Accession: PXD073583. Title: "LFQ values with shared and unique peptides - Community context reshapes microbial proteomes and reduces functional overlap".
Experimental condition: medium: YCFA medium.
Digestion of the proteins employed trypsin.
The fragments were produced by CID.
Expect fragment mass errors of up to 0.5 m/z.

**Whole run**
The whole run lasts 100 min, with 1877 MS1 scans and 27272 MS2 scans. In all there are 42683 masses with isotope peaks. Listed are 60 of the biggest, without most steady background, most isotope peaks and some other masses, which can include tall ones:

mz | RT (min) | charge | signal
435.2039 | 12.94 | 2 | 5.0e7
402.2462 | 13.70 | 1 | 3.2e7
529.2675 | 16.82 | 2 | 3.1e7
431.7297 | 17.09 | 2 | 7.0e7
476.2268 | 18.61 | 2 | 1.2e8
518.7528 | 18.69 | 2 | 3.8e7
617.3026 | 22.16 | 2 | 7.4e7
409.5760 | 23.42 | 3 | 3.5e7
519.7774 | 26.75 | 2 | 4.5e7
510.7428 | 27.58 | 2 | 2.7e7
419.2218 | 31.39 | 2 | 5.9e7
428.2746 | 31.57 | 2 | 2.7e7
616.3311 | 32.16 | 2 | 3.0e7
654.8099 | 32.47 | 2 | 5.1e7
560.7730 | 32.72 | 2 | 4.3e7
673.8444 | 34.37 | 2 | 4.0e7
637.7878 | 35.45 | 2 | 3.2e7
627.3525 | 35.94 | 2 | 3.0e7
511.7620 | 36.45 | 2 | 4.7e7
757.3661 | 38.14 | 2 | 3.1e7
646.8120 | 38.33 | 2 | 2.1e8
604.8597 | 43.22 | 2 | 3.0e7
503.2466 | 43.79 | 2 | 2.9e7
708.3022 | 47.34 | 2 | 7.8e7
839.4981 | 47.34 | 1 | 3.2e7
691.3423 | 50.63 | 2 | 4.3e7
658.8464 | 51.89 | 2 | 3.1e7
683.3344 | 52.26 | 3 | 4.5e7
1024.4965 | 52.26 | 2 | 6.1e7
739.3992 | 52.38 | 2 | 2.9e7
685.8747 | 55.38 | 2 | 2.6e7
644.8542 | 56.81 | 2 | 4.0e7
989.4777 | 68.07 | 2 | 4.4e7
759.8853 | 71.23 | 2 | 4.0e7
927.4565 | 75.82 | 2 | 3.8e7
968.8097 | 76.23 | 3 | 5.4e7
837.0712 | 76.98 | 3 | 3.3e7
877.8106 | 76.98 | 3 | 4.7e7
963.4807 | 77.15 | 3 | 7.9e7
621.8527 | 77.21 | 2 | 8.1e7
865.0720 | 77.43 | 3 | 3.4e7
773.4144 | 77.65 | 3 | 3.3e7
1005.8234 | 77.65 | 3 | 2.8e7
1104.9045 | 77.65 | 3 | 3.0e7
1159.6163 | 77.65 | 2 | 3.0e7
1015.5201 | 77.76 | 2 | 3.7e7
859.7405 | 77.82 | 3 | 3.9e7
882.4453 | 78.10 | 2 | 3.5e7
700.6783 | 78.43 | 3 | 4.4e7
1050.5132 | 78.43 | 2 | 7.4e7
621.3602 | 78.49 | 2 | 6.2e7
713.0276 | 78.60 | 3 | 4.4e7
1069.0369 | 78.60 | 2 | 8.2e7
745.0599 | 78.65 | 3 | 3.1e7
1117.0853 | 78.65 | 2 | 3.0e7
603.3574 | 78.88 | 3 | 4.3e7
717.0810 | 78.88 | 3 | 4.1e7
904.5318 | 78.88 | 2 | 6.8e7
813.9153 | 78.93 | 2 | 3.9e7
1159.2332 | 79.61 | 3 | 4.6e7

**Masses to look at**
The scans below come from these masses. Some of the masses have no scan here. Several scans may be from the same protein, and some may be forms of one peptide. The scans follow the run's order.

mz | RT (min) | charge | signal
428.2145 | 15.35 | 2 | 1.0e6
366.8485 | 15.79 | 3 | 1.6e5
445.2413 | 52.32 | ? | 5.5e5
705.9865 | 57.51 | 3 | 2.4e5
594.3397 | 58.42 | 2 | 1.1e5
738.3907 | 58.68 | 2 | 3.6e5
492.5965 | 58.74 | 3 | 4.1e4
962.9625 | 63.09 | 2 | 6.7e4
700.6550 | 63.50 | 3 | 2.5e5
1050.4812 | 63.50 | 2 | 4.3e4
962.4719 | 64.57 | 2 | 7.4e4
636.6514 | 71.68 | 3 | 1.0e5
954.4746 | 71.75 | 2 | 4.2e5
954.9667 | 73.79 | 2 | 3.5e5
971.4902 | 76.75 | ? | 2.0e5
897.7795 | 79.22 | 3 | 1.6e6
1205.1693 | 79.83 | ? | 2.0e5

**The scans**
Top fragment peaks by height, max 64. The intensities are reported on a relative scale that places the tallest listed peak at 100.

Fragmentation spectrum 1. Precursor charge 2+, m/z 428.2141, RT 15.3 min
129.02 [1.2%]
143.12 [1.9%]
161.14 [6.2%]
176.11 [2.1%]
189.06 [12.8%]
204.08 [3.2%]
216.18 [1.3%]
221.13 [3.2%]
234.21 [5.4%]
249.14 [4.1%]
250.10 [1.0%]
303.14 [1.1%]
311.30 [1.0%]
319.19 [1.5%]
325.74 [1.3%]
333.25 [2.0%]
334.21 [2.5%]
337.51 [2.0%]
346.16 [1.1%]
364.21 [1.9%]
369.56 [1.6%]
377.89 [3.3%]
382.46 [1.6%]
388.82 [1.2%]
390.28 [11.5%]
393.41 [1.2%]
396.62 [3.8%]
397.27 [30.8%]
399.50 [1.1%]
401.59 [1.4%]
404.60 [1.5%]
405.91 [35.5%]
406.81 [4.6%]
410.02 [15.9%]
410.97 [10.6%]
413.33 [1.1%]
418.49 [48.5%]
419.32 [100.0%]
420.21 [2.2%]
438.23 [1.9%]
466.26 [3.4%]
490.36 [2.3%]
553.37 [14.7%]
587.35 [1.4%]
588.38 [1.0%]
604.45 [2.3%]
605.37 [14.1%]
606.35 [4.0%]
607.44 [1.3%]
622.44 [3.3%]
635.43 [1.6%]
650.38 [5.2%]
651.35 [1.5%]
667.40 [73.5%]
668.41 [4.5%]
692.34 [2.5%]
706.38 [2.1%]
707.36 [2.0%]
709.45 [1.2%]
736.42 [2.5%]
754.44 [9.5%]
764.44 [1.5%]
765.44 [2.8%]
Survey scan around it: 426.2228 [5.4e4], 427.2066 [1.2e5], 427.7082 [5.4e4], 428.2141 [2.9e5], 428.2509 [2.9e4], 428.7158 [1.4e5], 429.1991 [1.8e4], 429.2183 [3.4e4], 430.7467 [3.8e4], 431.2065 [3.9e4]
Peak labels: y2 +SK 234.21 | y3 +V 333.25 | y4 +G 390.28 | y5 +Y 553.37 | y6 +N 667.40 | y6^2+ 334.21 | y7 +S 754.44 | y7^2+ 377.89 | b2 +TS 189.06 | b4 +NY 466.26 | b6 +GV 622.44 | y6-NH3 650.38 | y7-H2O 736.42 | b6-H2O 604.45 | b6-NH3 605.37 | b7-NH3 692.34 | a2 161.14 | parent-H2O^2+ 419.32 | b6-NH3 M+1 606.35 | y6-NH3 M+1 651.35 | y6 M+1 668.41
Assignment: TSNYGVSK (0.99)
Protein: Acetolactate synthase (SAMN02745229_00035, A0A1M5PNS0, Butyrivibrio fibrisolvens)

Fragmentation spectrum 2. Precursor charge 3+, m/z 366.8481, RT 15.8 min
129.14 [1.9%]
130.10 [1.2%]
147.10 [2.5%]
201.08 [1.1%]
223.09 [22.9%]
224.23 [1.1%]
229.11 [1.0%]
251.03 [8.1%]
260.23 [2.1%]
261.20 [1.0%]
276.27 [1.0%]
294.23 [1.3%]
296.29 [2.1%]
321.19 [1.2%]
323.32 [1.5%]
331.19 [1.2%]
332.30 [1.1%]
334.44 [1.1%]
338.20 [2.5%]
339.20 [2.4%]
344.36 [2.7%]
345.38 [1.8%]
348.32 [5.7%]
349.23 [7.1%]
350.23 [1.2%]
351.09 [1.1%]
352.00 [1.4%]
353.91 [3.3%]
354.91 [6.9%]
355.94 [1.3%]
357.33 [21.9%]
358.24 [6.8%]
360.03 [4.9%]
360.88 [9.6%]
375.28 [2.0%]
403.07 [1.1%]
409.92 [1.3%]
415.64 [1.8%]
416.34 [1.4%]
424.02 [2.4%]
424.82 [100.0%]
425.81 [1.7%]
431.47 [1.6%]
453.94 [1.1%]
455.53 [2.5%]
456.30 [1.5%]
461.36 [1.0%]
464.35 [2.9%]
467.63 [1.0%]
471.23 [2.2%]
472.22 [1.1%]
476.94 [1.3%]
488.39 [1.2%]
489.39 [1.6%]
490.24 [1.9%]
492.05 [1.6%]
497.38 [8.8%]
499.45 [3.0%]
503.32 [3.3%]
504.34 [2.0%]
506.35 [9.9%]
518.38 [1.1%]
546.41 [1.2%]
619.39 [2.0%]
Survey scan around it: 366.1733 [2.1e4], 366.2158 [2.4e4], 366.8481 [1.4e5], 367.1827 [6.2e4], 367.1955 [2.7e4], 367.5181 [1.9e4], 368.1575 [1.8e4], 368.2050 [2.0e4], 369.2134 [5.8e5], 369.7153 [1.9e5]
Peak labels: y1 +K 147.10 | y3 +VE 375.28 | y5 +ED 619.39 | y7^2+ +TK 424.82 | y8^2+ +Y 506.35 | b2 +SY 251.03 | y3-H2O 357.33 | y8-H2O^2+ 497.38 | a2 223.09 | parent-H2O^3+ 360.88
Assignment: SYTKEDVEK (0.95)
Protein: Acetolactate synthase (SAMN02745229_00035, A0A1M5PNS0, Butyrivibrio fibrisolvens)

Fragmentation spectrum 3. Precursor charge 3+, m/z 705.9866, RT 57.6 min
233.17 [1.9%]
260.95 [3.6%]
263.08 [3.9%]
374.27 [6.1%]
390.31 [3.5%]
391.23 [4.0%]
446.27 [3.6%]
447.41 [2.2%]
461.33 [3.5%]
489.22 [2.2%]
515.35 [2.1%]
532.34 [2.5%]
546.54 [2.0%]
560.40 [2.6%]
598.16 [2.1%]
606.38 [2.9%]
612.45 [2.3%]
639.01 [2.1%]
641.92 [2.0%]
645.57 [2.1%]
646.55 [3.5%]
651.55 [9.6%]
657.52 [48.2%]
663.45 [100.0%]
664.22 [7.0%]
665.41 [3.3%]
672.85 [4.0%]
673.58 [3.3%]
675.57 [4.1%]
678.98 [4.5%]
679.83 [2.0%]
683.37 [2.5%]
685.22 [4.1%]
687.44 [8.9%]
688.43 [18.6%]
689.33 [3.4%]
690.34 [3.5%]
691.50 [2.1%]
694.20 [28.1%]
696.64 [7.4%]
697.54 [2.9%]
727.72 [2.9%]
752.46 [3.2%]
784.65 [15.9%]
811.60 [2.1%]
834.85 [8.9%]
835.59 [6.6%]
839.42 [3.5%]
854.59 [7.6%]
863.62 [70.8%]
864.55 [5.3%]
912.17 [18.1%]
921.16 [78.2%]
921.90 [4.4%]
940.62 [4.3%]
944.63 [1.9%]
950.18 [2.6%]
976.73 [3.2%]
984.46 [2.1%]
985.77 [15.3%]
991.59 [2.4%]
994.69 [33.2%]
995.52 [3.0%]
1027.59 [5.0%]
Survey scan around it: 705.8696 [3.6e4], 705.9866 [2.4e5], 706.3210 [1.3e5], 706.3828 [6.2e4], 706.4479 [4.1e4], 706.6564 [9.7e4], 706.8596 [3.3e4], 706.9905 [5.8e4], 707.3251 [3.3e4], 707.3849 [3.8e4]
Peak labels: y11^2+ 606.38 | y14^2+ +NEL 784.65 | y15^2+ +T 834.85 | y16^2+ +G 863.62 | y17^2+ +D 921.16 | y18^2+ +F 994.69 | b4 391.23 | b13^2+ 687.44 | y17-H2O^2+ 912.17 | y18-H2O^3+ or b19^3+ 657.52 | b19^2+ or y18-H2O^2+ 985.77
Assignment: GAFDGTNELYTGM[+15.9949]IGMHGTK (0.60); GAFDGTNELYTGMIGM[+15.9949]HGTK (0.30)
These differ only in where the modification sits.
Protein: Acetolactate synthase (SAMN02745229_00035, A0A1M5PNS0, Butyrivibrio fibrisolvens)

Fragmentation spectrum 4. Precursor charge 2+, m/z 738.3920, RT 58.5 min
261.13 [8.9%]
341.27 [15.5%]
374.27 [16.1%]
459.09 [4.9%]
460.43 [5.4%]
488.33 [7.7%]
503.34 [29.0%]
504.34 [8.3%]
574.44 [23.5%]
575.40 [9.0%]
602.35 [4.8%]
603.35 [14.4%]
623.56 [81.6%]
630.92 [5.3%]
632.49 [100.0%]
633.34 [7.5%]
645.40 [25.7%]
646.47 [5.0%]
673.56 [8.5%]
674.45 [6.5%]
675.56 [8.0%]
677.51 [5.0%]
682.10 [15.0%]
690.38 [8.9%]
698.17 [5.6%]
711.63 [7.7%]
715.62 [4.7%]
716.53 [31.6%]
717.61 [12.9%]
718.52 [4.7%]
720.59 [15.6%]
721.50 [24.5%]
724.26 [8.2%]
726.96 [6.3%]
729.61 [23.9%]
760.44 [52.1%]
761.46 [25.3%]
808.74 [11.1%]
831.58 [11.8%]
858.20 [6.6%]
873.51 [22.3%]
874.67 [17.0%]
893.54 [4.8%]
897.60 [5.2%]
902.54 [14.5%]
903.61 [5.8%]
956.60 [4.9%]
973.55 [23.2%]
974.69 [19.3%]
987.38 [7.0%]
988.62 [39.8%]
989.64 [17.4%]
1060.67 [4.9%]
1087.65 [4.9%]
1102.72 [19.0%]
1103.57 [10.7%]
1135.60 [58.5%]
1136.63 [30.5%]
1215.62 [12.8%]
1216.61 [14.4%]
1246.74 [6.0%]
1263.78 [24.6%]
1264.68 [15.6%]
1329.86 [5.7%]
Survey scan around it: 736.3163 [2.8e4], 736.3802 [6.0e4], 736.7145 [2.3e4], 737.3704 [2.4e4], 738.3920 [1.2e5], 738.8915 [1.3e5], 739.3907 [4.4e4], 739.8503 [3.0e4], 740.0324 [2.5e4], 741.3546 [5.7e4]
Peak labels: y2 +NK 261.13 | y3 +I 374.27 | y4 +E 503.34 | y5 +A 574.44 | y6 +A 645.40 | y7 +D 760.44 | y8 +I 873.51 | y9 +D 988.62 | y10 +F 1135.60 | y11 +Q 1263.78 | y11^2+ 632.49 | y12^2+ +V 682.10 | b3 +IVQ 341.27 | b4 +F 488.33 | b5 +D 603.35 | b6 +I 716.53 | b7 +D 831.58 | b8 +A 902.54 | b9 +A 973.55 | b10 +E 1102.72 | b11 +I 1215.62 | b12 +N 1329.86 | y11-NH3 1246.74 | y11-H2O^2+ 623.56 | b9-NH3 956.60 | a4 460.43 | parent-H2O^2+ 729.61 | y4 M+1 504.34 | y6 M+1 646.47 | b6 M+1 717.61 | y7 M+1 761.46 | b8 M+1 903.61 | y9 M+1 989.64 | b10 M+1 1103.57 | y10 M+1 1136.63 | y11 M+1 1264.68
Assignment: IVQFDIDAAEINK (0.99)
Protein: Acetolactate synthase (SAMN02745229_00035, A0A1M5PNS0, Butyrivibrio fibrisolvens)

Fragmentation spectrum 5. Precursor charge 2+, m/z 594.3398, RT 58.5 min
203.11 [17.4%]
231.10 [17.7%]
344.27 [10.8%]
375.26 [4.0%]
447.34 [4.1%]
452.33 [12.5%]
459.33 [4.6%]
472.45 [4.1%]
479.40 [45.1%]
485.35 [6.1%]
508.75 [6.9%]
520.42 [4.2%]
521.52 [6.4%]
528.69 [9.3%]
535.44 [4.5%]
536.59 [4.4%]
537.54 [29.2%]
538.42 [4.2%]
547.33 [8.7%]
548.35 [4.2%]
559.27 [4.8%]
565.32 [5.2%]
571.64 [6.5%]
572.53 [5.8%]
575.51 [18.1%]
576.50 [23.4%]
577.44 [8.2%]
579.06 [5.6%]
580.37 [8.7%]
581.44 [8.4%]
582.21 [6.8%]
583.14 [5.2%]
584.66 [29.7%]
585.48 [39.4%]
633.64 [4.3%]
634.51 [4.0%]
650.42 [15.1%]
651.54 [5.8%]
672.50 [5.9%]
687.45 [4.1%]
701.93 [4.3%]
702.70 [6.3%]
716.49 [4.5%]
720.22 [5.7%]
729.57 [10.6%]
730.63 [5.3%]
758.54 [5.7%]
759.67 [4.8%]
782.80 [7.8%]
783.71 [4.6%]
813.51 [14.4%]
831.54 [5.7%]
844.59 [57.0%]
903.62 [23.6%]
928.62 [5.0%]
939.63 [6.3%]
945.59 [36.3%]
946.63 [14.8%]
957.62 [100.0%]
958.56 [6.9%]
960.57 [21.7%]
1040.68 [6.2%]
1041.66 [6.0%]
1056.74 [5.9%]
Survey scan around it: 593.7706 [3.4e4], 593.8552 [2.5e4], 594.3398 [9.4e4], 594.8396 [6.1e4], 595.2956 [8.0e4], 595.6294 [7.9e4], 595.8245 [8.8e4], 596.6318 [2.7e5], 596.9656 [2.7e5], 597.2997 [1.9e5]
Peak labels: y4 472.45 | y6 +AE 672.50 | y7 +G 729.57 | y8 +N[+0.9840] 844.59 | y9 +L 957.62 | y9^2+ 479.40 | y10 +V 1056.74 | b2 +MV 231.10 | b3 +L 344.27 | b4 +N[+0.9840] 459.33 | b7 +GAE 716.49 | b9 +IV 928.62 | y9-H2O 939.63 | a2 203.11 | parent-H2O^2+ 585.48 | y7 M+1 730.63 | y9 M+1 958.56
Assignment: MVLN[+0.9840]GAEIVLK (0.99)
Protein: Acetolactate synthase (SAMN02745229_00035, A0A1M5PNS0, Butyrivibrio fibrisolvens)

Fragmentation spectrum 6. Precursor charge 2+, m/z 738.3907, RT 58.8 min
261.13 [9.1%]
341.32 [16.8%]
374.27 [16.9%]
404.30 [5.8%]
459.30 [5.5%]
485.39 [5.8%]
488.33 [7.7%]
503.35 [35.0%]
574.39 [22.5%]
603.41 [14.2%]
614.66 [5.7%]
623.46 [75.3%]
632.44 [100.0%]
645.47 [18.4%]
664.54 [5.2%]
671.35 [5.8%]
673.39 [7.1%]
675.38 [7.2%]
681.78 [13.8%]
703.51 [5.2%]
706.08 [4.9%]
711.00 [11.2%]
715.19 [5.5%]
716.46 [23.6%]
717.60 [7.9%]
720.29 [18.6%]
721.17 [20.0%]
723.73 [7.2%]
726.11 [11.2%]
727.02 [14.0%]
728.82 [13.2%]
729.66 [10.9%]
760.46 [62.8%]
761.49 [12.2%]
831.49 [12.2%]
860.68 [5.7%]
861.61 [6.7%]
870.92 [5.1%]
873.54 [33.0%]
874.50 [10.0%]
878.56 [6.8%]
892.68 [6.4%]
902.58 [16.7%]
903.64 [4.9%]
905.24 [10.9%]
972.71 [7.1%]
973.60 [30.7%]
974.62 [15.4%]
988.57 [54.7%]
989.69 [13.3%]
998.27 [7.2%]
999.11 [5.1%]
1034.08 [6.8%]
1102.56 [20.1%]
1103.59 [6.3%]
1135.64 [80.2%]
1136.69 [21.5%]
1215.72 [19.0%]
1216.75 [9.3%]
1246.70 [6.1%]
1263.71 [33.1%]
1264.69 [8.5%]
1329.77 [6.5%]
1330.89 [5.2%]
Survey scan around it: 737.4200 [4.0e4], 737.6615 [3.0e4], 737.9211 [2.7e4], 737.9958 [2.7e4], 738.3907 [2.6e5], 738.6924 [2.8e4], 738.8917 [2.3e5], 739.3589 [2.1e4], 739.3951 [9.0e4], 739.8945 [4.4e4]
Same precursor as scan 4 and at about the same time. Recurring here: that scan's y5, y6, y7, y8, y9, y10, y11 and y11^2+.
Peak labels: y2 +NK 261.13 | y3 +I 374.27 | y4 +E 503.35 | y5 +A 574.39 | y6 +A 645.47 | y7 +D 760.46 | y8 +I 873.54 | y9 +D 988.57 | y10 +F 1135.64 | y11 +Q 1263.71 | y11^2+ 632.44 | b3 +IVQ 341.32 | b4 +F 488.33 | b5 +D 603.41 | b6 +I 716.46 | b7 +D 831.49 | b8 +A 902.58 | b9 +A 973.60 | b10 +E 1102.56 | b11 +I 1215.72 | b12 +N 1329.77 | y4-H2O 485.39 | y11-NH3 1246.70 | y11-H2O^2+ 623.46 | b6 M+1 717.60 | y7 M+1 761.49 | y8 M+1 874.50 | b8 M+1 903.64 | b9 M+1 974.62 | y9 M+1 989.69 | b10 M+1 1103.59 | y10 M+1 1136.69 | b11 M+1 1216.75 | y11 M+1 1264.69 | b12 M+1 1330.89
Assignment: IVQFDIDAAEINK (0.99)
Protein: Acetolactate synthase (SAMN02745229_00035, A0A1M5PNS0, Butyrivibrio fibrisolvens)

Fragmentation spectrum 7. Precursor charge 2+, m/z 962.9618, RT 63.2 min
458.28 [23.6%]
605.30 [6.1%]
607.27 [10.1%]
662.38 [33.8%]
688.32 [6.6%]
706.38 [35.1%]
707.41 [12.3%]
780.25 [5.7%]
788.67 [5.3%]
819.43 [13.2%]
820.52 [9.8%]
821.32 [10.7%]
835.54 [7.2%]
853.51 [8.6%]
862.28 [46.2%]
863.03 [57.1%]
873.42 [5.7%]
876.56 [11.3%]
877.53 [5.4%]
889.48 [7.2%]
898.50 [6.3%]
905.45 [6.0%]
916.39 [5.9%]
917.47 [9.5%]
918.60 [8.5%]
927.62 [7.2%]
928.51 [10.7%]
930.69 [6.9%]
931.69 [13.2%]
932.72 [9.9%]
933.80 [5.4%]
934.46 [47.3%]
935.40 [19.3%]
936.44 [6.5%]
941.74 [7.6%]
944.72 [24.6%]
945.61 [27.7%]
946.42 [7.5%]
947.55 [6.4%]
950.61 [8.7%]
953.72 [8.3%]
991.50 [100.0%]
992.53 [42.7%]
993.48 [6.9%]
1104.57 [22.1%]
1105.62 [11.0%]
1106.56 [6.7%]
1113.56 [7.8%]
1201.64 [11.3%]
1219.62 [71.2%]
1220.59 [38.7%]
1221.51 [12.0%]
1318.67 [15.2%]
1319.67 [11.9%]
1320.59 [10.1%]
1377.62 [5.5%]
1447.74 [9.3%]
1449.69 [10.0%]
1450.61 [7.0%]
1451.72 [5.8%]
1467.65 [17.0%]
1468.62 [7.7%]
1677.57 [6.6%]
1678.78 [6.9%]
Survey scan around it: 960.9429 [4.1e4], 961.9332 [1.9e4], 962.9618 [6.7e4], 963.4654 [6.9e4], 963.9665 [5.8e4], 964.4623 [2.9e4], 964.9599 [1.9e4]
Peak labels: y4 458.28 | y5 +M[+15.9949] 605.30 | y6 +T 706.38 | y7 +I 819.43 | y8 +G 876.56 | y9 +N[+0.9840] 991.50 | y10 +I 1104.57 | y11 +D 1219.62 | y12 +V 1318.67 | y13 +E 1447.74 | y14^2+ +Q 788.67 | y15^2+ +F 862.28 | y16^2+ +S 905.45 | b5 607.27 | b7 +VD 821.32 | b8 +I 934.46 | b12 1320.59 | b13 +M[+15.9949] 1467.65 | y11-H2O 1201.64 | b8-H2O 916.39 | b8-NH3 917.47 | b13-H2O 1449.69 | parent-H2O^2+ 953.72 | y6 M+1 707.41 | y8 M+1 877.53 | b8 M+1 935.40 | y9 M+1 992.53 | y10 M+1 1105.62 | y11 M+1 1220.59 | y12 M+1 1319.67 | b13 M+1 1468.62
Assignment: DSFQEVDIN[+0.9840]GITM[+15.9949]PITK (0.85)
Protein: Acetolactate synthase (SAMN02745229_00035, A0A1M5PNS0, Butyrivibrio fibrisolvens)

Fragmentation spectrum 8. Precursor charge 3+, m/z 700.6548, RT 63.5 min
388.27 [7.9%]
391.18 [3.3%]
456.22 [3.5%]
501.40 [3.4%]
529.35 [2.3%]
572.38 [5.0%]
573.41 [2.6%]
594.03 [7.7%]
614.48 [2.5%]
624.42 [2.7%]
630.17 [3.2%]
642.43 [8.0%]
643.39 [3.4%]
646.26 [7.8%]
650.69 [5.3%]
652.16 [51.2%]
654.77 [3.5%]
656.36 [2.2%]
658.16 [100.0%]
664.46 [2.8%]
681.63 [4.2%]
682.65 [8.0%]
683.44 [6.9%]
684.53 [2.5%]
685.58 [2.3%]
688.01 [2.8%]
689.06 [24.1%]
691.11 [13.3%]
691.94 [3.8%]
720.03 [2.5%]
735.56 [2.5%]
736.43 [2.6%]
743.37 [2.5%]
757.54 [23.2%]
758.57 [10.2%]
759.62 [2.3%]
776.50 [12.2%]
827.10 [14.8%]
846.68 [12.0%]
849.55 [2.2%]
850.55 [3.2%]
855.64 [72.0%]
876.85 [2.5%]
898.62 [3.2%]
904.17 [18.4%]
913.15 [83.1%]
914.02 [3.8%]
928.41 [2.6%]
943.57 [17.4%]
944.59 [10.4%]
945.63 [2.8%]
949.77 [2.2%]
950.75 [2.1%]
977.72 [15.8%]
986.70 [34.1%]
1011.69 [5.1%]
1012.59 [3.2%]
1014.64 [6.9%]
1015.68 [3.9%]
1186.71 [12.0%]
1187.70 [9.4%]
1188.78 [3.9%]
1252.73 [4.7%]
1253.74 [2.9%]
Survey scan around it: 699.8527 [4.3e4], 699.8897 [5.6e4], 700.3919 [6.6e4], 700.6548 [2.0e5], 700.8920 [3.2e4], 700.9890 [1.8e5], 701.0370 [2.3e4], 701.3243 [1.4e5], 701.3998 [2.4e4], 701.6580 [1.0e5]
Peak labels: y6 630.17 | y7 +I 743.37 | y14^2+ 776.50 | y15^2+ +T 827.10 | y16^2+ +G 855.64 | y17^2+ +D 913.15 | y18^2+ +F 986.70 | y18^3+ 658.16 | b4 391.18 | b17^2+ 898.62 | y16-H2O^2+ 846.68 | y17-H2O^2+ 904.17 | y18-H2O^3+ or b19^3+ 652.16 | b19^2+ or y18-H2O^2+ 977.72
Assignment: GAFDGTNELYTGMIGMHGTK (0.99)
Protein: Acetolactate synthase (SAMN02745229_00035, A0A1M5PNS0, Butyrivibrio fibrisolvens)

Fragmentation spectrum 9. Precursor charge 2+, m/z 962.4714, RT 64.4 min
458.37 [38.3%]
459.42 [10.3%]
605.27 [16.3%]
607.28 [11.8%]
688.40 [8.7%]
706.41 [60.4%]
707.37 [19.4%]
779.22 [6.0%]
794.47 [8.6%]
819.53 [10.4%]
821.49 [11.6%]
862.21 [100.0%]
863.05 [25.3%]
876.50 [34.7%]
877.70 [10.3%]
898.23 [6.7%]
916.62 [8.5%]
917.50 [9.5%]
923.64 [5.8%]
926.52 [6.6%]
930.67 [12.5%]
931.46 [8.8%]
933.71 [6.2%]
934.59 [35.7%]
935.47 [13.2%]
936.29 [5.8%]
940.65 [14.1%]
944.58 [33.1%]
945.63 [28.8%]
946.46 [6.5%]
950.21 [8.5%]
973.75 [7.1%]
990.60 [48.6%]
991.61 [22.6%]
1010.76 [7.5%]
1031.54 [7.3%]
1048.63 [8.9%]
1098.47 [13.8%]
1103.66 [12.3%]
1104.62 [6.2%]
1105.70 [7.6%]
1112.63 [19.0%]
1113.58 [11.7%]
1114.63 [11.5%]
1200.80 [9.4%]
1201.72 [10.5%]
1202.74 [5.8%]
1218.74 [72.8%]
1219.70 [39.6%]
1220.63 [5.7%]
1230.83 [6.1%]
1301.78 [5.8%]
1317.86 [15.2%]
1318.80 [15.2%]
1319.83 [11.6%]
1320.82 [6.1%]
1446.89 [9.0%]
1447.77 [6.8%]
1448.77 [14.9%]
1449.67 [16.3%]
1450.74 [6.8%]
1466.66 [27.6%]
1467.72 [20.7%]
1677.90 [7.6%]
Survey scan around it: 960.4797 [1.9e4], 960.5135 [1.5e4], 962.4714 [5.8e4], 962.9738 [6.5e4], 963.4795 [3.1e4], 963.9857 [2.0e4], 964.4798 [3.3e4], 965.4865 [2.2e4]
Compared with scan 7, the neutral mass is about 0.98 Da lighter. The peaks in common include that scan's b5, b7, b8, y4, y5, y7 and y8.
Peak labels: y4 458.37 | y5 +M[+15.9949] 605.27 | y7 +IT 819.53 | y8 +G 876.50 | y9 +N 990.60 | y10 +I 1103.66 | y11 +D 1218.74 | y12 +V 1317.86 | y13 +E 1446.89 | b5 607.28 | b7 +VD 821.49 | b8 +I 934.59 | b9 +N 1048.63 | b10 +G 1105.70 | b13 +ITM[+15.9949] 1466.66 | y9-NH3 973.75 | b8-H2O 916.62 | b8-NH3 917.50 | b9-NH3 1031.54 | b12-H2O 1301.78 | b13-H2O 1448.77 | b13-NH3 1449.67 | b6-H2O or y6-H2O 688.40 | y6 or b6 706.41 | y11-H2O or b11-H2O 1200.80 | y11-NH3 or b11-NH3 1201.72 | y4 M+1 459.42 | b8 M+1 935.47 | y9 M+1 991.61 | y10 M+1 1104.62 | y11 M+1 1219.70 | y12 M+1 1318.80 | y13 M+1 1447.77 | b13-NH3 M+1 1450.74 | b13 M+1 1467.72
Assignment: DSFQEVDINGITM[+15.9949]PITK (0.99)
Protein: Acetolactate synthase (SAMN02745229_00035, A0A1M5PNS0, Butyrivibrio fibrisolvens)

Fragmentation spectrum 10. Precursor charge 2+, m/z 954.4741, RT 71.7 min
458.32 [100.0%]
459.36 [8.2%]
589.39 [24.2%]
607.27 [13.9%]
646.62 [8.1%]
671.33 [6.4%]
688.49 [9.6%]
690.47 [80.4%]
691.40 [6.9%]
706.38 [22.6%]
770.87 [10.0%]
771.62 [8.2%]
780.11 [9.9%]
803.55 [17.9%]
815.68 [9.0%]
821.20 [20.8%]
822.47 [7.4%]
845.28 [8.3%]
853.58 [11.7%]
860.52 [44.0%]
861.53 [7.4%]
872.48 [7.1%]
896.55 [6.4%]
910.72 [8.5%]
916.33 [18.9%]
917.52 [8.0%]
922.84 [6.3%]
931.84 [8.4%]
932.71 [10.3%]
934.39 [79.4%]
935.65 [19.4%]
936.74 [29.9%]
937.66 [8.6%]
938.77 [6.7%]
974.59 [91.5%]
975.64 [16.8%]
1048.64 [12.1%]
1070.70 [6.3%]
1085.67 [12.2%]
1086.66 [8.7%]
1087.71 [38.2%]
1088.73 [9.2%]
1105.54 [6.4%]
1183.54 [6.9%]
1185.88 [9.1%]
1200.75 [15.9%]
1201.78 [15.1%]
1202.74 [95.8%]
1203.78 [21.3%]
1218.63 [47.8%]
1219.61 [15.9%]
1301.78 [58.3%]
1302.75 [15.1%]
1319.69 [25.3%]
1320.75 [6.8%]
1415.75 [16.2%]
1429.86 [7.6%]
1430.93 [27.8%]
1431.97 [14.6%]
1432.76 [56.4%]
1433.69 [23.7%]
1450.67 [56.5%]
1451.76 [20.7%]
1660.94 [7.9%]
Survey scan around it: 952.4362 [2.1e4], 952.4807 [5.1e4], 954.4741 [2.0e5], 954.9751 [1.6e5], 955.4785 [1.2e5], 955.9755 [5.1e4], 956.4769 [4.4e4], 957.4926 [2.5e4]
Compared with scan 9, the neutral mass is about 15.99 Da lighter. Recurring here: that scan's b5, b8, b9, b10 and y4. Moved by the same mass: that scan's b13 to 1450.67, y5 to 589.39, y7 to 803.55, y8 to 860.52, y9 to 974.59.
Peak labels: y4 458.32 | y5 +M 589.39 | y6 +T 690.47 | y7 +I 803.55 | y8 +G 860.52 | y9 +N 974.59 | y10 +I 1087.71 | y11 +D 1202.74 | y12 +V 1301.78 | y13 +E 1430.93 | y14^2+ +Q 780.11 | y15^2+ +F 853.58 | b5 607.27 | b6 +V 706.38 | b8 +DI 934.39 | b9 +N 1048.64 | b10 +G 1105.54 | b11 +I 1218.63 | b12 +T 1319.69 | b13 +M 1450.67 | b15 +PI 1660.94 | y10-NH3 1070.70 | b6-H2O 688.49 | b13-H2O 1432.76 | y4 M+1 459.36 | y6 M+1 691.40 | y8 M+1 861.53 | y9 M+1 975.64 | y10 M+1 1088.73 | y11 M+1 1203.78 | b11 M+1 1219.61 | y12 M+1 1302.75 | b12 M+1 1320.75 | y13 M+1 1431.97 | b13 M+1 1451.76
Assignment: DSFQEVDINGITMPITK (0.99)
Protein: Acetolactate synthase (SAMN02745229_00035, A0A1M5PNS0, Butyrivibrio fibrisolvens)

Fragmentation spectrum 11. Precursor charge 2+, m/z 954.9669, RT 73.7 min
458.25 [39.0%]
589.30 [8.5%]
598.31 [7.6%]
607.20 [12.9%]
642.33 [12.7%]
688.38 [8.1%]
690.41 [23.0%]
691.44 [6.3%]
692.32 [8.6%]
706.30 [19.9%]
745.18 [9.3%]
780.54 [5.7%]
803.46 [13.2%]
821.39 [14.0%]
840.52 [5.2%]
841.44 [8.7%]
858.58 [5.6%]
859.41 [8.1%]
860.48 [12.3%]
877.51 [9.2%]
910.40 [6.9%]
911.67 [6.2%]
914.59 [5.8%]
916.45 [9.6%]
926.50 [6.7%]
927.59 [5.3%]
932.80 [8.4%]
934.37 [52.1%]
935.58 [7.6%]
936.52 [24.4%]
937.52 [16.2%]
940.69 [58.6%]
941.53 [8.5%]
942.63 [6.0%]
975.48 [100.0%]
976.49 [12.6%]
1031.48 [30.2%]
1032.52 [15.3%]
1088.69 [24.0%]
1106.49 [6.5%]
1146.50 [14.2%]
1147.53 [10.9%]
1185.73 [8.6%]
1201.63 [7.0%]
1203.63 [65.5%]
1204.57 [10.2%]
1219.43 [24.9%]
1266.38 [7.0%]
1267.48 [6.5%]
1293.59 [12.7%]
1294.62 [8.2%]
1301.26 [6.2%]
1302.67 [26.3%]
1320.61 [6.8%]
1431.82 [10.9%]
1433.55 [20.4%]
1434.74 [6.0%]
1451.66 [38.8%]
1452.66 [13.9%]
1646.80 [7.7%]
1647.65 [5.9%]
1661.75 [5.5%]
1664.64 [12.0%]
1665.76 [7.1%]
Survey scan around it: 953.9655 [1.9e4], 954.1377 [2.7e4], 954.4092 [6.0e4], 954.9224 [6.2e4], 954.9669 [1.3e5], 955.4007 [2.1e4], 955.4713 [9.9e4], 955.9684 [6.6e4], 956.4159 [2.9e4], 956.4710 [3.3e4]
Relative to scan 10, this peptide measures about 0.99 Da heavier. Shared peaks include that scan's b6, b8, y4, y5, y6, y7, y8 and y14^2+.
Peak labels: y4 458.25 | y5 +M 589.30 | y6 +T 690.41 | y7 +I 803.46 | y8 +G 860.48 | y9 +N[+0.9840] 975.48 | y10 +I 1088.69 | y11 +D 1203.63 | y12 +V 1302.67 | y13 +E 1431.82 | y14^2+ +Q 780.54 | b5 607.20 | b6 +V 706.30 | b7 +D 821.39 | b8 +I 934.37 | b10 +N[+0.9840]G 1106.49 | b11 +I 1219.43 | b12 +T 1320.61 | b13 +M 1451.66 | b15 +PI 1661.75 | b6-H2O 688.38 | b8-H2O 916.45 | b9-H2O 1031.48 | b11-H2O 1201.63 | b13-H2O 1433.55 | y6 M+1 691.44 | y9 M+1 976.49 | b9-H2O M+1 1032.52 | y11 M+1 1204.57 | b13 M+1 1452.66
Assignment: DSFQEVDIN[+0.9840]GITMPITK (0.99)
Protein: Acetolactate synthase (SAMN02745229_00035, A0A1M5PNS0, Butyrivibrio fibrisolvens)

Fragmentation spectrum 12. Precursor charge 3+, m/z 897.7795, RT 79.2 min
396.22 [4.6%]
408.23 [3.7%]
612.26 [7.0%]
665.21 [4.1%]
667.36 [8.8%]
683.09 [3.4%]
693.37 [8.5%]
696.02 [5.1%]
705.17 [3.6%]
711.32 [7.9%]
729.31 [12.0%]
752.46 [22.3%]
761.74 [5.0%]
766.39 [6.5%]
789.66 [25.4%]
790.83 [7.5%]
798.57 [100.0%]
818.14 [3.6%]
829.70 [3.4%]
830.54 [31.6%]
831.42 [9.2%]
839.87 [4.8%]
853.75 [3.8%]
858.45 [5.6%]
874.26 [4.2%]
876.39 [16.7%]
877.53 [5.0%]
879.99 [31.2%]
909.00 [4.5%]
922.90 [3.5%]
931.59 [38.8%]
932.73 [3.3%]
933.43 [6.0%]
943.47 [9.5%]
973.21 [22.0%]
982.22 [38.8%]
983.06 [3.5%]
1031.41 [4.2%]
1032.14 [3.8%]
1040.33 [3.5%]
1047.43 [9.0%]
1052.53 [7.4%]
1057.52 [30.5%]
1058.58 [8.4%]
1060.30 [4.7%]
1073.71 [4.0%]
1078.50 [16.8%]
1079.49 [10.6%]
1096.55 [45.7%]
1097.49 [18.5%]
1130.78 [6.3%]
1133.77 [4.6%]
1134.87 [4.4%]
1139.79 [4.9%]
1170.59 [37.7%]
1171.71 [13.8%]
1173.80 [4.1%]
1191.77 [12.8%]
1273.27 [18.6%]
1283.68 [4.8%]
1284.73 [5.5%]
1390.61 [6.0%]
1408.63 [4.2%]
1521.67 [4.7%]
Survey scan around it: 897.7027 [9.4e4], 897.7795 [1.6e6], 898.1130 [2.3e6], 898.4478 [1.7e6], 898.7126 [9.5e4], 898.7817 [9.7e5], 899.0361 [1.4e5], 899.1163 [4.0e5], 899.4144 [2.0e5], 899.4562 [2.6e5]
Peak labels: y5 667.36 | y6 +Y 830.54 | y7 +I 943.47 | y8 +N 1057.52 | y9 +L 1170.59 | y10 +I 1283.68 | y11^2+ +T 693.37 | y14^2+ +PGG 798.57 | y15^2+ +Y 879.99 | y17^2+ +FG 982.22 | y20^2+ +DTV 1139.79 | b7 729.31 | b8 +F 876.39 | b9 +G 933.43 | b10 +Y 1096.55 | b14 1408.63 | b15 +I 1521.67 | b16^2+ +L 818.14 | b18^2+ +NI 931.59 | b22^2+ 1191.77 | b23^2+ +Y 1273.27 | y14-H2O^2+ 789.66 | y17-H2O^2+ 973.21 | b4-H2O 396.22 | b6-H2O 612.26 | b7-H2O 711.32 | b8-H2O 858.45 | b10-H2O 1078.50 | b14-H2O 1390.61 | b15-H2O^2+ 752.46 | y6 M+1 831.42 | b8 M+1 877.53 | y8 M+1 1058.58 | b10 M+1 1097.49 | y9 M+1 1171.71
Assignment: EQGVDTVFGYPGGTILNIYDELYK (0.99)
Protein: Acetolactate synthase (SAMN02745229_00035, A0A1M5PNS0, Butyrivibrio fibrisolvens)

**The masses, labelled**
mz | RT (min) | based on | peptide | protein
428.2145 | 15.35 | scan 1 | TSNYGVSK | Acetolactate synthase (A0A1M5PNS0)
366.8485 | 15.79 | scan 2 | SYTKEDVEK | Acetolactate synthase (A0A1M5PNS0)
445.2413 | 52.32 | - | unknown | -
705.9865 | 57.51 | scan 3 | GAFDGTNELYTGM[+15.9949]IGMHGTK (site uncertain) | Acetolactate synthase (A0A1M5PNS0)
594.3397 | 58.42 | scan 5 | MVLN[+0.9840]GAEIVLK | Acetolactate synthase (A0A1M5PNS0)
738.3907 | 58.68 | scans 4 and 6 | IVQFDIDAAEINK | Acetolactate synthase (A0A1M5PNS0)
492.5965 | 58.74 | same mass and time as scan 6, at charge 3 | IVQFDIDAAEINK | Acetolactate synthase (A0A1M5PNS0)
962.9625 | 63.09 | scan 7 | DSFQEVDIN[+0.9840]GITM[+15.9949]PITK | Acetolactate synthase (A0A1M5PNS0)
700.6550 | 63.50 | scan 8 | GAFDGTNELYTGMIGMHGTK | Acetolactate synthase (A0A1M5PNS0)
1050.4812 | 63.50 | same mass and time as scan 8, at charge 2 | GAFDGTNELYTGMIGMHGTK | Acetolactate synthase (A0A1M5PNS0)
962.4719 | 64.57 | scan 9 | DSFQEVDINGITM[+15.9949]PITK | Acetolactate synthase (A0A1M5PNS0)
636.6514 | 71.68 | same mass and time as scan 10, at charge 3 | DSFQEVDINGITMPITK | Acetolactate synthase (A0A1M5PNS0)
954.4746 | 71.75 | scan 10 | DSFQEVDINGITMPITK | Acetolactate synthase (A0A1M5PNS0)
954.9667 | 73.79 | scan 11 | DSFQEVDIN[+0.9840]GITMPITK | Acetolactate synthase (A0A1M5PNS0)
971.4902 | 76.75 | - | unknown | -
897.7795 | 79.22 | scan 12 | EQGVDTVFGYPGGTILNIYDELYK | Acetolactate synthase (A0A1M5PNS0)
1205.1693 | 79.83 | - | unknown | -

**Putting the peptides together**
- Scans 1, 2, 3, 4, 5, 6, 7, 8, 9, 10, 11 and 12: 7 peptides of Acetolactate synthase (SAMN02745229_00035, A0A1M5PNS0, Butyrivibrio fibrisolvens). These scans cover residues 1-11, 15-38, 111-127, 185-193, 240-267 and 295-307 of its 557 residues.